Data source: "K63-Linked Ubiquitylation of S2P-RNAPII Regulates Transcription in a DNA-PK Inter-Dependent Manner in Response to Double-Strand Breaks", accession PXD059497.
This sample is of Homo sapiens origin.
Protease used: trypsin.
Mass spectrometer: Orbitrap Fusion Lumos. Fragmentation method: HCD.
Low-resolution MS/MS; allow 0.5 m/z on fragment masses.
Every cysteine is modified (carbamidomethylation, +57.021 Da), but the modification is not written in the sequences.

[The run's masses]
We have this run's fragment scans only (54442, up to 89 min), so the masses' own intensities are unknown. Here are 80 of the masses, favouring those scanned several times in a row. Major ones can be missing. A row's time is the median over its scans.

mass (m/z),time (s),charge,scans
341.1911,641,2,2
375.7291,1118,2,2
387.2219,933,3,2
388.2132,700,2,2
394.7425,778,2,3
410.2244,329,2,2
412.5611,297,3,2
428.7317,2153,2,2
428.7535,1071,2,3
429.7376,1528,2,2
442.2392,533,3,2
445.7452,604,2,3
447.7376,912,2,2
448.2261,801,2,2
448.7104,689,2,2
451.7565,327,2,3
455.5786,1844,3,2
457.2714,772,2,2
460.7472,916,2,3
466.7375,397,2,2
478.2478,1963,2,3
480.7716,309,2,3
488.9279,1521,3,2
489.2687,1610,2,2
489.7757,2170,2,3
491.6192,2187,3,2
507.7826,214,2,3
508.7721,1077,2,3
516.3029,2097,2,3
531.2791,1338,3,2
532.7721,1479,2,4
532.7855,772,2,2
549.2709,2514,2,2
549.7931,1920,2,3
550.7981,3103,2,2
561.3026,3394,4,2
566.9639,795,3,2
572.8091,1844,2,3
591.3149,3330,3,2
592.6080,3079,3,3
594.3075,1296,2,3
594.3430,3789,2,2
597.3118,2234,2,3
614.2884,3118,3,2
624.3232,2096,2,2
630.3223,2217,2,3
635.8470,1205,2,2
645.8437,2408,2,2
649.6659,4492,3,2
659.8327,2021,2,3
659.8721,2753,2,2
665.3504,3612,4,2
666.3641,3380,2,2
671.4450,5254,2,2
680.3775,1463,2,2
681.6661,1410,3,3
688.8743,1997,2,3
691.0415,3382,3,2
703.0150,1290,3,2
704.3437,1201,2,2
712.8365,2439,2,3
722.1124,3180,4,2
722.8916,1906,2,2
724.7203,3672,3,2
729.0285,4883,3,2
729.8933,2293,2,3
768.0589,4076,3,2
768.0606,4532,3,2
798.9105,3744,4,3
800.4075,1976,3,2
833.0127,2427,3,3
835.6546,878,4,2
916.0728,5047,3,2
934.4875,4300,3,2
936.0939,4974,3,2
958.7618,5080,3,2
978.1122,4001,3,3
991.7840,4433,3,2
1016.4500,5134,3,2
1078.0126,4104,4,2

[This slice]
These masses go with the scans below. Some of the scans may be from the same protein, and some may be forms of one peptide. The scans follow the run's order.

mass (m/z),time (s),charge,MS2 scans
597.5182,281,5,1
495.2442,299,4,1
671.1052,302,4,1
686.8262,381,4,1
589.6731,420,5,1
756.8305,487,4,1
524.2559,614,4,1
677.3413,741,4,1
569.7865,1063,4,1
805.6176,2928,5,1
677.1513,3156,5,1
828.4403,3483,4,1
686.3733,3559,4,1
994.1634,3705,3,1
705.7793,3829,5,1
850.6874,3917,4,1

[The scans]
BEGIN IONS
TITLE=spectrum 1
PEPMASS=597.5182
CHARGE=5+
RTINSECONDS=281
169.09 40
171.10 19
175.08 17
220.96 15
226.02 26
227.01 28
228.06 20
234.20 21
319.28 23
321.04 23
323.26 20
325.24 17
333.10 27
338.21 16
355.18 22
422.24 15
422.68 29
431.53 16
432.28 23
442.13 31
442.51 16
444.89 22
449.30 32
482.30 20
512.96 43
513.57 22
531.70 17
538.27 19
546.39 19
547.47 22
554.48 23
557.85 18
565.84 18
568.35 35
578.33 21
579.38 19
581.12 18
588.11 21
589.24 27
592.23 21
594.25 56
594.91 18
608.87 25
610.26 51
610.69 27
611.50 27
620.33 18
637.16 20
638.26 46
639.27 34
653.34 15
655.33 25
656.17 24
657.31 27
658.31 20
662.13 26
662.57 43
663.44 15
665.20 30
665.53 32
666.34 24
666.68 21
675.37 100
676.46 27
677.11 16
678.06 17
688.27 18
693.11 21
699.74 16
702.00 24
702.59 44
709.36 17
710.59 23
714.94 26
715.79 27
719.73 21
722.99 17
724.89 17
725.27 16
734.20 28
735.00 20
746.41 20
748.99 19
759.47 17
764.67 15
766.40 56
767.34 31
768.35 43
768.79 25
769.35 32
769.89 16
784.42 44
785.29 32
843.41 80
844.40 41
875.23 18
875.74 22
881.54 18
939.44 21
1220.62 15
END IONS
Call: ESSRPVKPPKKDVPDSQQHPAPEKSSK
ID confidence: 99%
Fragment assignments:
y2 234.20
y3 321.04
y4 449.30
y5 578.33
y6 675.37
y7 746.41
y8 843.41
y12++ 662.57
y14++ 768.35
y14+++ 512.96
y16++ 875.74
y17++ 939.44
b7 784.42
b8 881.54
b13++ 724.89
y6-H2O 657.31
b6-H2O 638.26
b7-H2O 766.40
precursor-H2O^5 594.25
y6 M+1 676.46
b7-H2O M+1 767.34
y8 M+1 844.40

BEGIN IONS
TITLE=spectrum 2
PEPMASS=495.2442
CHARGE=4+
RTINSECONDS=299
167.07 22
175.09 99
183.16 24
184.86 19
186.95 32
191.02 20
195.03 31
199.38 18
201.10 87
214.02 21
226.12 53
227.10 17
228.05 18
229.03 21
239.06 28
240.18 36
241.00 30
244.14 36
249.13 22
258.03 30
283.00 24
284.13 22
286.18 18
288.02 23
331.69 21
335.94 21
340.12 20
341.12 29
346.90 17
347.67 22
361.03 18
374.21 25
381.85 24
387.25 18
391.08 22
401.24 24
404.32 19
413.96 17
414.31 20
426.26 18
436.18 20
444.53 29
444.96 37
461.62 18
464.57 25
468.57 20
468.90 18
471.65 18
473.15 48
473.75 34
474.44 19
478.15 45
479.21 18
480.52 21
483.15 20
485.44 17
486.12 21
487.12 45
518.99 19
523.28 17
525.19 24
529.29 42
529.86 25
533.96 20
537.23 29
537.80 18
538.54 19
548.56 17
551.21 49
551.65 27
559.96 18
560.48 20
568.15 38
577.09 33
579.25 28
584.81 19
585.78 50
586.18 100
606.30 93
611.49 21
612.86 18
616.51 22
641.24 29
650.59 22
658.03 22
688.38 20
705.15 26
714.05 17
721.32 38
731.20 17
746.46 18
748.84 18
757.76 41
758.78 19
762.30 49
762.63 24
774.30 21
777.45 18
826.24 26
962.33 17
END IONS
Call: KPTHSQEPQGPEAMERR
ID confidence: 95%
Fragment assignments:
y1 175.09
y8++ 473.15
y10++ 586.18
y13++ 757.76
b2 226.12
b5 551.21

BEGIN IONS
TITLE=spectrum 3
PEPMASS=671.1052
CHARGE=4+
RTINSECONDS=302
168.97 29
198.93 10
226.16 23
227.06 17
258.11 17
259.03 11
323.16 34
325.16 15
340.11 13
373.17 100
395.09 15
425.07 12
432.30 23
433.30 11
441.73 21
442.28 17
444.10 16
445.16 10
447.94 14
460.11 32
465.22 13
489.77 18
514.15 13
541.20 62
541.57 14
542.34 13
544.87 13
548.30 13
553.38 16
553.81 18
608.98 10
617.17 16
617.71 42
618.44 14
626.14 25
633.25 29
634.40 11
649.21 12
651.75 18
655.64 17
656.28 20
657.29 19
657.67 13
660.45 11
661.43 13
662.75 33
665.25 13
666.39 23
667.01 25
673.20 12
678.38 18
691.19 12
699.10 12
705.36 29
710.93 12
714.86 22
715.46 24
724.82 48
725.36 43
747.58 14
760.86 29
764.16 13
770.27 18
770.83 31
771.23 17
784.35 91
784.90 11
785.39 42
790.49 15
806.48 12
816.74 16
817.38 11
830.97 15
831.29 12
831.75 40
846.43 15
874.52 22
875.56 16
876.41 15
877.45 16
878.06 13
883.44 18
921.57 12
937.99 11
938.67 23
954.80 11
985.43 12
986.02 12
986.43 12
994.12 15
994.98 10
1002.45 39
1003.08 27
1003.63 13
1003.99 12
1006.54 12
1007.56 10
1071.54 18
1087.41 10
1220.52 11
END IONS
Relative to scan 1, the neutral mass is about 302.16 Da lighter. Recurring here: scan 1's b7 and b13++. Moved by the same mass: scan 1's y6 to 373.17 (y3 here), y7 to 444.10 (y4 here), y8 to 541.20 (y5 here).
Call: ESSRPVKPPKKDVPDSQQHPAPEK
ID confidence: 99%
Fragment assignments:
y3 373.17
y4 444.10
y5 541.20
y6 678.38
y7 806.48
b4 460.11
b6 656.28
b7 784.35
b9++ 489.77
b10++ 553.81
b13++ 725.36
b15++ 830.97
b16++ 874.52
b17++ 938.67
b18++ 1002.45
b21+++ 770.83
y2-H2O 258.11
b11++ or y11++ 617.71

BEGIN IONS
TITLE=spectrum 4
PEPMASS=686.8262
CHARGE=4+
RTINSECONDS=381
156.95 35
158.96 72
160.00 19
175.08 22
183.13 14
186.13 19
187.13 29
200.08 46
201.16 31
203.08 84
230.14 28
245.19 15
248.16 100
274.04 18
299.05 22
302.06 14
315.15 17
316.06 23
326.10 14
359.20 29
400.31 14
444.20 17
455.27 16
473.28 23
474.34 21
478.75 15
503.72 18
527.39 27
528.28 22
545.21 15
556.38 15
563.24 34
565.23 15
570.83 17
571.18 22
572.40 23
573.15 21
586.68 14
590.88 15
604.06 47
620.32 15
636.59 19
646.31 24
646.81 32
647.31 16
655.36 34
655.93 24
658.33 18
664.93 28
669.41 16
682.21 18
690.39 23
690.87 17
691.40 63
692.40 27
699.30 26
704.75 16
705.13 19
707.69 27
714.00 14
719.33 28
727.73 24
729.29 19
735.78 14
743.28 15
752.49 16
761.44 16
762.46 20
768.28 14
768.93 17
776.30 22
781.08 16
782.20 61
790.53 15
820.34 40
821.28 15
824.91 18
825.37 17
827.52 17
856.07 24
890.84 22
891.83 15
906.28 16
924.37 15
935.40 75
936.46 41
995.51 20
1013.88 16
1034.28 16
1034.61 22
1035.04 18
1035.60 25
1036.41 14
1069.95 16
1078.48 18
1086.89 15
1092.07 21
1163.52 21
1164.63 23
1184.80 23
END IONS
Call: SDAKAVQNSSRHDGKEVDEGAWETK
ID confidence: 99%
Fragment assignments:
y2 248.16
y4 563.24
y6 691.40
y7 820.34
y8 935.40
y9 1034.61
y10 1163.52
y11++ 646.81
b2 203.08
b3 274.04
b5 473.28
b6 572.40
b16++ 856.07
b17+++ 604.06
b22++ 1184.80
y2-H2O 230.14
y3-H2O 359.20
a2 175.08
imm W 158.96
y6 M+1 692.40
y7 M+1 821.28
y8 M+1 936.46

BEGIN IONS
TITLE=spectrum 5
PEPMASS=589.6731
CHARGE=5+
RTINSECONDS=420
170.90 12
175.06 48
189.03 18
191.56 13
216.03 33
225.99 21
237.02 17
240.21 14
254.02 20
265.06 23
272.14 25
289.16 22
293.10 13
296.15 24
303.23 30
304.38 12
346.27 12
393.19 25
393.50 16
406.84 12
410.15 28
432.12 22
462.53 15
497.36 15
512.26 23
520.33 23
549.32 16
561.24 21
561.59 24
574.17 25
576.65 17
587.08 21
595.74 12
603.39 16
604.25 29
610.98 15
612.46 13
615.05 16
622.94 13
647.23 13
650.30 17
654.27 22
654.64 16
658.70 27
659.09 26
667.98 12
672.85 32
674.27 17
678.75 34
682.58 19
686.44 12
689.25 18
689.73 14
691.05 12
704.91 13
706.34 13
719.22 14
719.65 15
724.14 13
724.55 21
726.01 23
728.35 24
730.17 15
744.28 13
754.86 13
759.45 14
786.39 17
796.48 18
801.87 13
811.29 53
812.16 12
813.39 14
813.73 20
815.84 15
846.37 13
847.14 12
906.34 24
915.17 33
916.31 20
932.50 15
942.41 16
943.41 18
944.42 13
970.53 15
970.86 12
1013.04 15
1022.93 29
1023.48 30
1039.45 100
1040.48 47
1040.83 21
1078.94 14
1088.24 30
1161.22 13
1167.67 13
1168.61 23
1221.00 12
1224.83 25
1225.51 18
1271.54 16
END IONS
Call: SKPPPTYESEEEDKCKPMSYEEKR
ID confidence: 99%
Fragment assignments:
y1 175.06
y2 303.23
y3 432.12
y4 561.24
y6 811.29
y7 942.41
y8 1039.45
y9 1167.67
y14++ 915.17
y16++ 1022.93
b2 216.03
b4 410.15
y5-H2O 706.34
b3-NH3 296.15
b4-NH3 393.19
b12-H2O++ 678.75
y6 M+1 812.16
y8 M+1 1040.48

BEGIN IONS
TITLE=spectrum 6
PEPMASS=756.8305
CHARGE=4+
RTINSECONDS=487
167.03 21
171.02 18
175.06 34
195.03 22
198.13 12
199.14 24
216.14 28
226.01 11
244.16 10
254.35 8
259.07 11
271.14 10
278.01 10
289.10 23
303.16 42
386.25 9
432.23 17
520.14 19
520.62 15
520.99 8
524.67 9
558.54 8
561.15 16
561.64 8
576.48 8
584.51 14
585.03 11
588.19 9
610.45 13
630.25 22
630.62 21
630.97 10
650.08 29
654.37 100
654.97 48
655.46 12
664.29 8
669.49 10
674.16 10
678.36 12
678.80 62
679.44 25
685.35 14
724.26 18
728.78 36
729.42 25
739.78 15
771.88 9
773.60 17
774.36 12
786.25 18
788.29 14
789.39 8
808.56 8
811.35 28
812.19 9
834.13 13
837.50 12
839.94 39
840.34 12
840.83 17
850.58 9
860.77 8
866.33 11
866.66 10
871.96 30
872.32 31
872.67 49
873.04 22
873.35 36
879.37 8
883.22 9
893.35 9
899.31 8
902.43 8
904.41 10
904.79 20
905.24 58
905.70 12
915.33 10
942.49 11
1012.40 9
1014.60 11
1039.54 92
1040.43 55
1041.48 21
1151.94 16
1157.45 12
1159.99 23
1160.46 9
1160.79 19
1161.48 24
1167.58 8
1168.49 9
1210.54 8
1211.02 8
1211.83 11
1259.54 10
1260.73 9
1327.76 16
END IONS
Compared with scan 5, this peptide measures about 79.96 Da heavier. The peaks in common include that scan's b2, y1, y2, y3, y6, y7, y8 and y9.
Call: SKPPPTYES[Phospho]EEEDKCKPMSYEEKR
ID confidence: 85%
Lower-ranked matches: something unlisted - 15%
Fragment assignments:
y1 175.06
y2 303.16
y3 432.23
y5 724.26
y6 811.35
y7 942.49
y8 1039.54
y9 1167.58
y10++ 664.29
y11++ 728.78
y13++ 850.58
y20+++ 872.67
b2 216.14
b5++ 254.35
b7++ 386.25
y18-H3PO4++ 1159.99
y19-H3PO4++ 1211.02
b2-H2O 198.13
b12-H3PO4++ 678.80
a10 1168.49
y19+++ or y20-H3PO4+++ 839.94
y6 M+1 812.19
y8 M+1 1040.43

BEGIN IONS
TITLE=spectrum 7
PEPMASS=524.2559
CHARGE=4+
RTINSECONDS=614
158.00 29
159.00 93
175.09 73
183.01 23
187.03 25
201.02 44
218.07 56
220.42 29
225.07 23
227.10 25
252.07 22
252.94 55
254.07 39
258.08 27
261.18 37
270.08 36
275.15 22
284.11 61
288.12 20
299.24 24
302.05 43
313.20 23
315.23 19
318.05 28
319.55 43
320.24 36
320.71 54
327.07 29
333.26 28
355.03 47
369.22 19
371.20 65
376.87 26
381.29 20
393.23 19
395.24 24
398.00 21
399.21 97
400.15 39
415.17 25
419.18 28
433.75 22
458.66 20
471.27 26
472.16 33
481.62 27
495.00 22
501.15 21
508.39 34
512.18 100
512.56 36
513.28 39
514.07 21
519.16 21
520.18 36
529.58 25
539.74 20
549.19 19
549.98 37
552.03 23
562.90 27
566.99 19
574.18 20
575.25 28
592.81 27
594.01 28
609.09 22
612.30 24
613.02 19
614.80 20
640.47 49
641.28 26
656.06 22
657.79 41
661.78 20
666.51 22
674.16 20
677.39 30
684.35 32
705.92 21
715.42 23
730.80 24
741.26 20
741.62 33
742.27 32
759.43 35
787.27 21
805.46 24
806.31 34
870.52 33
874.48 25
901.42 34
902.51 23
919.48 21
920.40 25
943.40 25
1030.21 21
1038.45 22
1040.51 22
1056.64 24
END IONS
Call: HDGKEVDEGAWETKISHR
ID confidence: 99%
Fragment assignments:
y1 175.09
y3 399.21
y4 512.18
y5 640.47
y6 741.62
y7 870.52
y8 1056.64
y10++ 592.81
y11++ 657.79
b2 252.94
b5++ 284.11
b10 1038.45
b11++ 613.02
b12++ 677.39
b5-H2O 549.19
a2 225.07
imm W 159.00
y5 M+1 641.28

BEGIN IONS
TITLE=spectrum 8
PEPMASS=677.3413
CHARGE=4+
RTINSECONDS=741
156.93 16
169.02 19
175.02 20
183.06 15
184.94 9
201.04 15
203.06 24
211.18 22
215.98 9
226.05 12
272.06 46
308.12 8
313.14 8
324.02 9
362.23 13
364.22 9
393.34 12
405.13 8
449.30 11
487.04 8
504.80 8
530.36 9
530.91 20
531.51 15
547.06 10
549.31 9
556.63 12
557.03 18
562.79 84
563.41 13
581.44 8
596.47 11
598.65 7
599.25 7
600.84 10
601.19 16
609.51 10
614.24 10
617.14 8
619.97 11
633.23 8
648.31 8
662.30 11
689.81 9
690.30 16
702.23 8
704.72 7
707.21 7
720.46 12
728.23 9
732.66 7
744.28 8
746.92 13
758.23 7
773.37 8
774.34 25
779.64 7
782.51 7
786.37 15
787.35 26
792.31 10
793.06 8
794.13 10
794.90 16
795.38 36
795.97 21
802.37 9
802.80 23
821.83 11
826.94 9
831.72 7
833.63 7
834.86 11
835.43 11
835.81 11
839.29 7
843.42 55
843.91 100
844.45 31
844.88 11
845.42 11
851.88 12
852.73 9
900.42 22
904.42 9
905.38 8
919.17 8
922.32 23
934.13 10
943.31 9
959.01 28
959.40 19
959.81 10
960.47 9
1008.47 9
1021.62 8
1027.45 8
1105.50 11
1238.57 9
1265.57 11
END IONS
Call: SDSDKSSSQVPPILQETDKSKSNTK
ID confidence: 99%
Fragment assignments:
y3 362.23
y4 449.30
y7 792.31
y9 1008.47
y11 1265.57
y11++ 633.23
y12++ 689.81
y14++ 795.38
y15++ 843.91
y15+++ 562.79
b2 203.06
b4 405.13
b7 707.21
b9 922.32
b17++ 900.42
b22+++ 782.51
b3-H2O 272.06
b9-H2O 904.42
b12-H2O++ 599.25
a2 175.02

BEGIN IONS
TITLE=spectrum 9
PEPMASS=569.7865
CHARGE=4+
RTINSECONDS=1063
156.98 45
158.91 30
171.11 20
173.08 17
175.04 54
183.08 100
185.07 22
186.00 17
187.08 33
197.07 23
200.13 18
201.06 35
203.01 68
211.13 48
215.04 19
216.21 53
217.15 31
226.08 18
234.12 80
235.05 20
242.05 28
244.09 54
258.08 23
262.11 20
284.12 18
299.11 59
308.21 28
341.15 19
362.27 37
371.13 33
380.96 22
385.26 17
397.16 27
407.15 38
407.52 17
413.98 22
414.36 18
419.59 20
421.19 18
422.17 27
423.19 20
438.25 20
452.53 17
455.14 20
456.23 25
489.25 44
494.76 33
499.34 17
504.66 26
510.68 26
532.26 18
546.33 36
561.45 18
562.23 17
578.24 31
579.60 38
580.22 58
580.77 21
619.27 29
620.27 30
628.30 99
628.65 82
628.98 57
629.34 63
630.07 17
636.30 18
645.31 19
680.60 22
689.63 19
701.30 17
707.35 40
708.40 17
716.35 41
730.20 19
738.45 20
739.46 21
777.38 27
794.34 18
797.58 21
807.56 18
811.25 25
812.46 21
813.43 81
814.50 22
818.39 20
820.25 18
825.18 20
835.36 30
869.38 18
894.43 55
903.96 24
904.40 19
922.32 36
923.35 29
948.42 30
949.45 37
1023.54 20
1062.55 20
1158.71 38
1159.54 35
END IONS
Compared with scan 8, the neutral mass is about 430.22 Da lighter. The peaks in common include that scan's b2 and b9. Shifted by that mass, divided by the ion's charge: scan 8's y7 to 362.27 (y3 here), y9 to 578.24 (y5 here), y11 to 835.36 (y7 here), y14++ to 580.22 (y10++ here), y15++ to 628.30 (y11++ here).
Call: SDSDKSSSQVPPILQETDKSK
ID confidence: 99%
Fragment assignments:
y2 234.12
y3 362.27
y5 578.24
y6 707.35
y7 835.36
y8 948.42
y10 1158.71
y10++ 580.22
y11++ 628.30
b2 203.01
b6 620.27
b8 794.34
b9 922.32
y7-NH3 818.39
b2-H2O 185.07
b9-H2O 904.40
a2 175.04
a3 262.11
y6 M+1 708.40
y10 M+1 1159.54

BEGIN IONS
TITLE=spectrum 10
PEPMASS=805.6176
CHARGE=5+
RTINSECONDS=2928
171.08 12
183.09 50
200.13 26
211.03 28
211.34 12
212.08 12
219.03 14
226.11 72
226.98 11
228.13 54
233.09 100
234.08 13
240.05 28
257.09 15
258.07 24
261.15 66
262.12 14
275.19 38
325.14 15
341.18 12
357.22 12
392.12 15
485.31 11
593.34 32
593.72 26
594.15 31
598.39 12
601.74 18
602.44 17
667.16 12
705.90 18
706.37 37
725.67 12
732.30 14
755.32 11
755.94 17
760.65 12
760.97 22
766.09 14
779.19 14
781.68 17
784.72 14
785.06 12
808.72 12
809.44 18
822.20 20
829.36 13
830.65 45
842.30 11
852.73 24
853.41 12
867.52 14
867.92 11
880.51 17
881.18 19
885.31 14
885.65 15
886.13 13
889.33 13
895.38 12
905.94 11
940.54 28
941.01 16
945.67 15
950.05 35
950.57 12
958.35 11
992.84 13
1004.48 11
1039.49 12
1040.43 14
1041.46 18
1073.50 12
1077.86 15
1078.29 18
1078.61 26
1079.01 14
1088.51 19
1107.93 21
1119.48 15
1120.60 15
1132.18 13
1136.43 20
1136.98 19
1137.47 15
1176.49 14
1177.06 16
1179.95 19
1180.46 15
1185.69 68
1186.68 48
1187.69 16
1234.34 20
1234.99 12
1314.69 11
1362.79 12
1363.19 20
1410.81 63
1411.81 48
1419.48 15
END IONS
Call: INPYMSSPCHIEMILTEKEQIVPKPEEEVAQKKK
ID confidence: 99%
Fragment assignments:
y2 275.19
y5 602.44
y7 830.65
y9 1088.51
y10 1185.69
y10++ 593.34
y12 1410.81
y12++ 705.90
y20++ 1176.49
y23++ 1362.79
y24++ 1419.48
b2 228.13
b3 325.14
b6 706.37
b18++ 1073.50
a2 200.13
y10 M+1 1186.68
y12 M+1 1411.81

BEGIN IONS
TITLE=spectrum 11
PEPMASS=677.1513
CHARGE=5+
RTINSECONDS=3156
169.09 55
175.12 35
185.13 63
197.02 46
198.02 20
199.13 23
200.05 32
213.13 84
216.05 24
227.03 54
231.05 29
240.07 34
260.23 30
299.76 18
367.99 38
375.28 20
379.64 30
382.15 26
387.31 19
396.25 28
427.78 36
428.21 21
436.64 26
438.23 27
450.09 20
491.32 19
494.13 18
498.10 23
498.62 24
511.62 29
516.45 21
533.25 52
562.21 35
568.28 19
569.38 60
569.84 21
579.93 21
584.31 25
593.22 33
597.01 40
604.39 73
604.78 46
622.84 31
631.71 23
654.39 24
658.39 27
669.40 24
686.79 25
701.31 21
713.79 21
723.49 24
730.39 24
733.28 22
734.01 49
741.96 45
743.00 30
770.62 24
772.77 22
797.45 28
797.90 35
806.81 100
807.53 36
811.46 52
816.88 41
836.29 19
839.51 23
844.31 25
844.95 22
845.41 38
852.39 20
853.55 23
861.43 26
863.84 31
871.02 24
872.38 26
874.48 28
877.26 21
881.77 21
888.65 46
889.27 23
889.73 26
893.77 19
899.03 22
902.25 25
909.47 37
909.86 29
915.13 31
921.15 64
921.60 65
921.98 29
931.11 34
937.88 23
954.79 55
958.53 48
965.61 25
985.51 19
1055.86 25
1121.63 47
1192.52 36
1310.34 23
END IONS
Call: none found

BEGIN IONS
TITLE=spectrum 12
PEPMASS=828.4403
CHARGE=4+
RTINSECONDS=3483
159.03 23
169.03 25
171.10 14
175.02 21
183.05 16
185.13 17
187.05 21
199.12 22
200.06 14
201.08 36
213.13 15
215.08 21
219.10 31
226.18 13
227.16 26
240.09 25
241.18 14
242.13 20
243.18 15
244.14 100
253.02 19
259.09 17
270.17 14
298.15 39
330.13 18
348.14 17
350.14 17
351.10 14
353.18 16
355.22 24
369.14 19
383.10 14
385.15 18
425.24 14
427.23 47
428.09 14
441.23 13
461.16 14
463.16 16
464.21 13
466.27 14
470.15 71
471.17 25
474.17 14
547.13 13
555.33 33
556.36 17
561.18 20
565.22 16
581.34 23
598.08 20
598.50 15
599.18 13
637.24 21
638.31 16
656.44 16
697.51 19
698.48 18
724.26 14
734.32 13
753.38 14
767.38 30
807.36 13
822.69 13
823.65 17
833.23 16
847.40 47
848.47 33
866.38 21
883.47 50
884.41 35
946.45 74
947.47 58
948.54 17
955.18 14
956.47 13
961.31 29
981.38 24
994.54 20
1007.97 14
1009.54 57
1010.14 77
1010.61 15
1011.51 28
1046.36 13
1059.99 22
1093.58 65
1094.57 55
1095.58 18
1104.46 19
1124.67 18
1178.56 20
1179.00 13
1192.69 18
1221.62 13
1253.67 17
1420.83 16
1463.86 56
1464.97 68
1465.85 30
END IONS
Call: LPHDPTADVFVTPAEEKPIEIQWVKPEPK
ID confidence: 99%
Fragment assignments:
y2 244.14
y3++ 187.05
y4 470.15
y6 697.51
y7 883.47
y8 1011.51
y9 1124.67
y10 1253.67
y12 1463.86
y16++ 961.31
y17++ 1009.54
y18++ 1059.99
b3 348.14
b4 463.16
b8 847.40
b9 946.45
b10 1093.58
b11 1192.69
b21+++ 767.38
y2-H2O 226.18
y2-NH3 227.16
y3-H2O 355.22
y5-NH3 581.34
y8-NH3 994.54
a2 183.05
imm W 159.03
y4 M+1 471.17
b8 M+1 848.47
y7 M+1 884.41
b10 M+1 1094.57

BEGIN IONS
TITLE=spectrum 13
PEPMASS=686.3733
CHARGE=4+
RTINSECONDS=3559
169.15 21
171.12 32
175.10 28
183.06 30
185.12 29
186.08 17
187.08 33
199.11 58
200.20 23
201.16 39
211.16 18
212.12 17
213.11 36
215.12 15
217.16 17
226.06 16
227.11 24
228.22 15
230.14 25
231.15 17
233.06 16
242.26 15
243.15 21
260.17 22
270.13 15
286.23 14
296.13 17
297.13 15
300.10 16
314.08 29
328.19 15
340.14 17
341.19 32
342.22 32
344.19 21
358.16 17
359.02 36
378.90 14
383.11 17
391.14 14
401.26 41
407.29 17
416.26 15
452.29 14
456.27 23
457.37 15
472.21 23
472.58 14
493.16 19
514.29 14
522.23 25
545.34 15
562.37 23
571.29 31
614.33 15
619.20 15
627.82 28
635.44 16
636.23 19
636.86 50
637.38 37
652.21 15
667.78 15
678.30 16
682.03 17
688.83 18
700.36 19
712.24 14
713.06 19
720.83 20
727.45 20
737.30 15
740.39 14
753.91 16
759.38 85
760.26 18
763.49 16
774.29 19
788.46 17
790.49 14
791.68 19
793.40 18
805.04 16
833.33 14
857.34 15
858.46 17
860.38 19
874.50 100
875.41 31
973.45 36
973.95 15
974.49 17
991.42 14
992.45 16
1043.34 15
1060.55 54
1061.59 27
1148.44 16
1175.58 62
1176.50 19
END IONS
Call: TPVILVGCQLDLRYADLEAVNRAR
ID confidence: 30%
Lower-ranked matches: something unlisted - 70%
Fragment assignments:
y1 175.10
y18++ 1060.55
b2 199.11
a2 171.12
a3 270.13
precursor-H2O++++ 682.03

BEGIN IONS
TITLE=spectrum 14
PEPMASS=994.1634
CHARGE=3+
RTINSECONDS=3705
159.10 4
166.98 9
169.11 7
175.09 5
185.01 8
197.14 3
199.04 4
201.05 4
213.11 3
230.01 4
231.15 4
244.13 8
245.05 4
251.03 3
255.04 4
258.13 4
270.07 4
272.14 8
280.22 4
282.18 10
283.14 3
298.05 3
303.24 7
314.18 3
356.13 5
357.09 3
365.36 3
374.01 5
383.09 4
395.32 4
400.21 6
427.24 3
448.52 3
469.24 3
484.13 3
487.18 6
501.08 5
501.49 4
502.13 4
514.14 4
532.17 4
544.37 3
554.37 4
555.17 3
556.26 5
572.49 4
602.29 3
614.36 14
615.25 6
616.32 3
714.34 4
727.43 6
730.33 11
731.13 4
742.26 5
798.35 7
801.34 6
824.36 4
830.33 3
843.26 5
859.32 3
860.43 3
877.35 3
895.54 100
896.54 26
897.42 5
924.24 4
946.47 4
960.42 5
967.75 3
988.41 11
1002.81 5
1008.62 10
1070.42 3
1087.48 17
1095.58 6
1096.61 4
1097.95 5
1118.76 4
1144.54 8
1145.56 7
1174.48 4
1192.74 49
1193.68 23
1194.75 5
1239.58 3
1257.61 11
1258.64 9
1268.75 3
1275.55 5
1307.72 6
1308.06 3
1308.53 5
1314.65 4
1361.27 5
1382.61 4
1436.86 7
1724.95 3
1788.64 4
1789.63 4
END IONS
Call: KTQEQDEEVGLGTEEDPSLPALLTQPR
ID confidence: 99%
Fragment assignments:
y1 175.09
y2 272.14
y3 400.21
y5 614.36
y6 727.43
y8 895.54
y9 1008.62
y10 1095.58
y11 1192.74
y12 1307.72
y13 1436.86
b4 487.18
b4++ 244.13
b6 730.33
b7 859.32
b8 988.41
b9 1087.48
b10 1144.54
b11 1257.61
b12 1314.65
b2-NH3 213.11
b4-H2O 469.24
b9-NH3 1070.42
b11-H2O 1239.58
y8 M+1 896.54
y10 M+1 1096.61
b10 M+1 1145.56
y11 M+1 1193.68
b11 M+1 1258.64

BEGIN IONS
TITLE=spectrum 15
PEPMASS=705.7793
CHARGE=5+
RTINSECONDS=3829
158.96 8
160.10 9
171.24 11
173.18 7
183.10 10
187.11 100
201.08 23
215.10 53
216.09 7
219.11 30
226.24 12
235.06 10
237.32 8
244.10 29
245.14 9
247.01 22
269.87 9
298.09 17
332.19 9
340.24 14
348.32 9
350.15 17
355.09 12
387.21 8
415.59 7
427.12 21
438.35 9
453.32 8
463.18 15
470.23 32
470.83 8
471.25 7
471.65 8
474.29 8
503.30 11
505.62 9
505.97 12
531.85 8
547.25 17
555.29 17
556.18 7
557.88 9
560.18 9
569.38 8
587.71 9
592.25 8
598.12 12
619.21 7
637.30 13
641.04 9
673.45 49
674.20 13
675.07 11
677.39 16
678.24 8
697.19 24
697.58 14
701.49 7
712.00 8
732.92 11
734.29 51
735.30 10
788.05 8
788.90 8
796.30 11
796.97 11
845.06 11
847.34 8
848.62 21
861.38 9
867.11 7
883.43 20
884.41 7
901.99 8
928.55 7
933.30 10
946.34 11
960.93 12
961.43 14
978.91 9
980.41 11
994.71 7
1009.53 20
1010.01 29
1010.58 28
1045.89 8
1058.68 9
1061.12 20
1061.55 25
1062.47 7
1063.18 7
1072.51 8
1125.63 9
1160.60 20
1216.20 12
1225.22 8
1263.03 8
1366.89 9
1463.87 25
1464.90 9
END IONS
Against scan 12, this peptide measures about 214.13 Da heavier. The peaks in common include that scan's y2, y4, y7, y12, y16++ and y17++. Shifted by that mass: scan 12's b4 to 677.39 (b6 here), b8 to 1061.55 (b10 here), b9 to 1160.60 (b11 here).
Call: TLLPHDPTADVFVTPAEEKPIEIQWVKPEPK
ID confidence: 99%
Fragment assignments:
y2 244.10
y4 470.23
y7 883.43
y12 1463.87
y16++ 960.93
y17++ 1010.01
y17+++ 673.45
b2 215.10
b6 677.39
b8++ 438.35
b10 1061.55
b11 1160.60
y19-H2O+++ 734.29
b9-H2O 928.55
a2 187.11
imm W 158.96
b6 M+1 678.24
y7 M+1 884.41
b10 M+1 1062.47
y12 M+1 1464.90

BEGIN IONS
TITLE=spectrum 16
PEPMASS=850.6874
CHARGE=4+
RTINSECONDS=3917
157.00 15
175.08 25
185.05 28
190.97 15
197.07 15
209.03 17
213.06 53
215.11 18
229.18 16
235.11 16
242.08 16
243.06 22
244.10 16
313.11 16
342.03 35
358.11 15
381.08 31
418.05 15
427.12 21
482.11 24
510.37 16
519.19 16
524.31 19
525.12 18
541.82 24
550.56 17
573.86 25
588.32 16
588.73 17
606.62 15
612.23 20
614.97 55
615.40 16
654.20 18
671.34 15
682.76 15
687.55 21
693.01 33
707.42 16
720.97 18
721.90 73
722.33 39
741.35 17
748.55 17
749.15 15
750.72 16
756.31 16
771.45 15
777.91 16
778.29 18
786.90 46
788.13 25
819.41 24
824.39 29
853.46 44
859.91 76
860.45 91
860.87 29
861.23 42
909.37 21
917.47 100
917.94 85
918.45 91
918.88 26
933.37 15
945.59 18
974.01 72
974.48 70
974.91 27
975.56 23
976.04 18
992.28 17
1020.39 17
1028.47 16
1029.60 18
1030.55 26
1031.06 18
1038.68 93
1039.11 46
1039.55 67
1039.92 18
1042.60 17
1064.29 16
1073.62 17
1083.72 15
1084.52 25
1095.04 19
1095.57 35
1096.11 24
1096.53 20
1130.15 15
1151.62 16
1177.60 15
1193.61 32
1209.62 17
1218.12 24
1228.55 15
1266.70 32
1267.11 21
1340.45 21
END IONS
Call: EPSLKNSNPDEIEIDFETLKPSTLRELER
ID confidence: 99%
Fragment assignments:
y1 175.08
y10 1228.55
y10++ 614.97
y12++ 721.90
y14++ 860.45
y15++ 917.47
y16++ 974.01
y17++ 1038.68
y17+++ 693.01
y18++ 1095.57
b4 427.12
b7 756.31
b11-H2O 1193.61
b2-H2O or y3++ 209.03

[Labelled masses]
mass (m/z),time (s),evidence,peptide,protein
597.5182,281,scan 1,ESSRPVKPPKKDVPDSQQHPAPEKSSK,BRD4
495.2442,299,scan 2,KPTHSQEPQGPEAMERR,POLR1A
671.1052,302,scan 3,ESSRPVKPPKKDVPDSQQHPAPEK,BRD4
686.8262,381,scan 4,SDAKAVQNSSRHDGKEVDEGAWETK,MTDH
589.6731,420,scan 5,SKPPPTYESEEEDKCKPMSYEEKR,BRD4
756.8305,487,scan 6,SKPPPTYES[Phospho]EEEDKCKPMSYEEKR,BRD4
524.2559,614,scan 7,HDGKEVDEGAWETKISHR,MTDH
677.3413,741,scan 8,SDSDKSSSQVPPILQETDKSKSNTK,MTDH
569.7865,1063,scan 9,SDSDKSSSQVPPILQETDKSK,MTDH
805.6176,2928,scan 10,INPYMSSPCHIEMILTEKEQIVPKPEEEVAQKKK,RPL17
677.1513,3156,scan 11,unlabelled,-
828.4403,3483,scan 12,LPHDPTADVFVTPAEEKPIEIQWVKPEPK,BRIX1
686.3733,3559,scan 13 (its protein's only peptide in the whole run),TPVILVGCQLDLRYADLEAVNRAR (only a guess),"RHOBTB1, if the peptide is right (rests on one peptide)"
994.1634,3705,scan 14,KTQEQDEEVGLGTEEDPSLPALLTQPR,POLR1A
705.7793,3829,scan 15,TLLPHDPTADVFVTPAEEKPIEIQWVKPEPK,BRIX1
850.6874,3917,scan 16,EPSLKNSNPDEIEIDFETLKPSTLRELER,BRD4

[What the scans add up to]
- Scans 1, 3, 5, 6 and 16: 4 peptides of Bromodomain-containing protein 4 (BRD4, O60885). These scans cover residues 323-349, 593-616 and 641-669 of its 1362 residues.
- Scans 2 and 14: 2 peptides of DNA-directed RNA polymerase I subunit RPA1 (POLR1A, O95602). These scans cover residues 1458-1501 of its 1720 residues.
- Scans 4, 7, 8 and 9: 4 peptides of Protein LYRIC (MTDH, Q86UE4). These scans cover residues 171-199 and 527-551 of its 582 residues.
- Scans 12 and 15: 2 peptides of Ribosome biogenesis protein BRX1 homolog (BRIX1, Q8TDN6). These scans cover residues 296-326 of its 353 residues.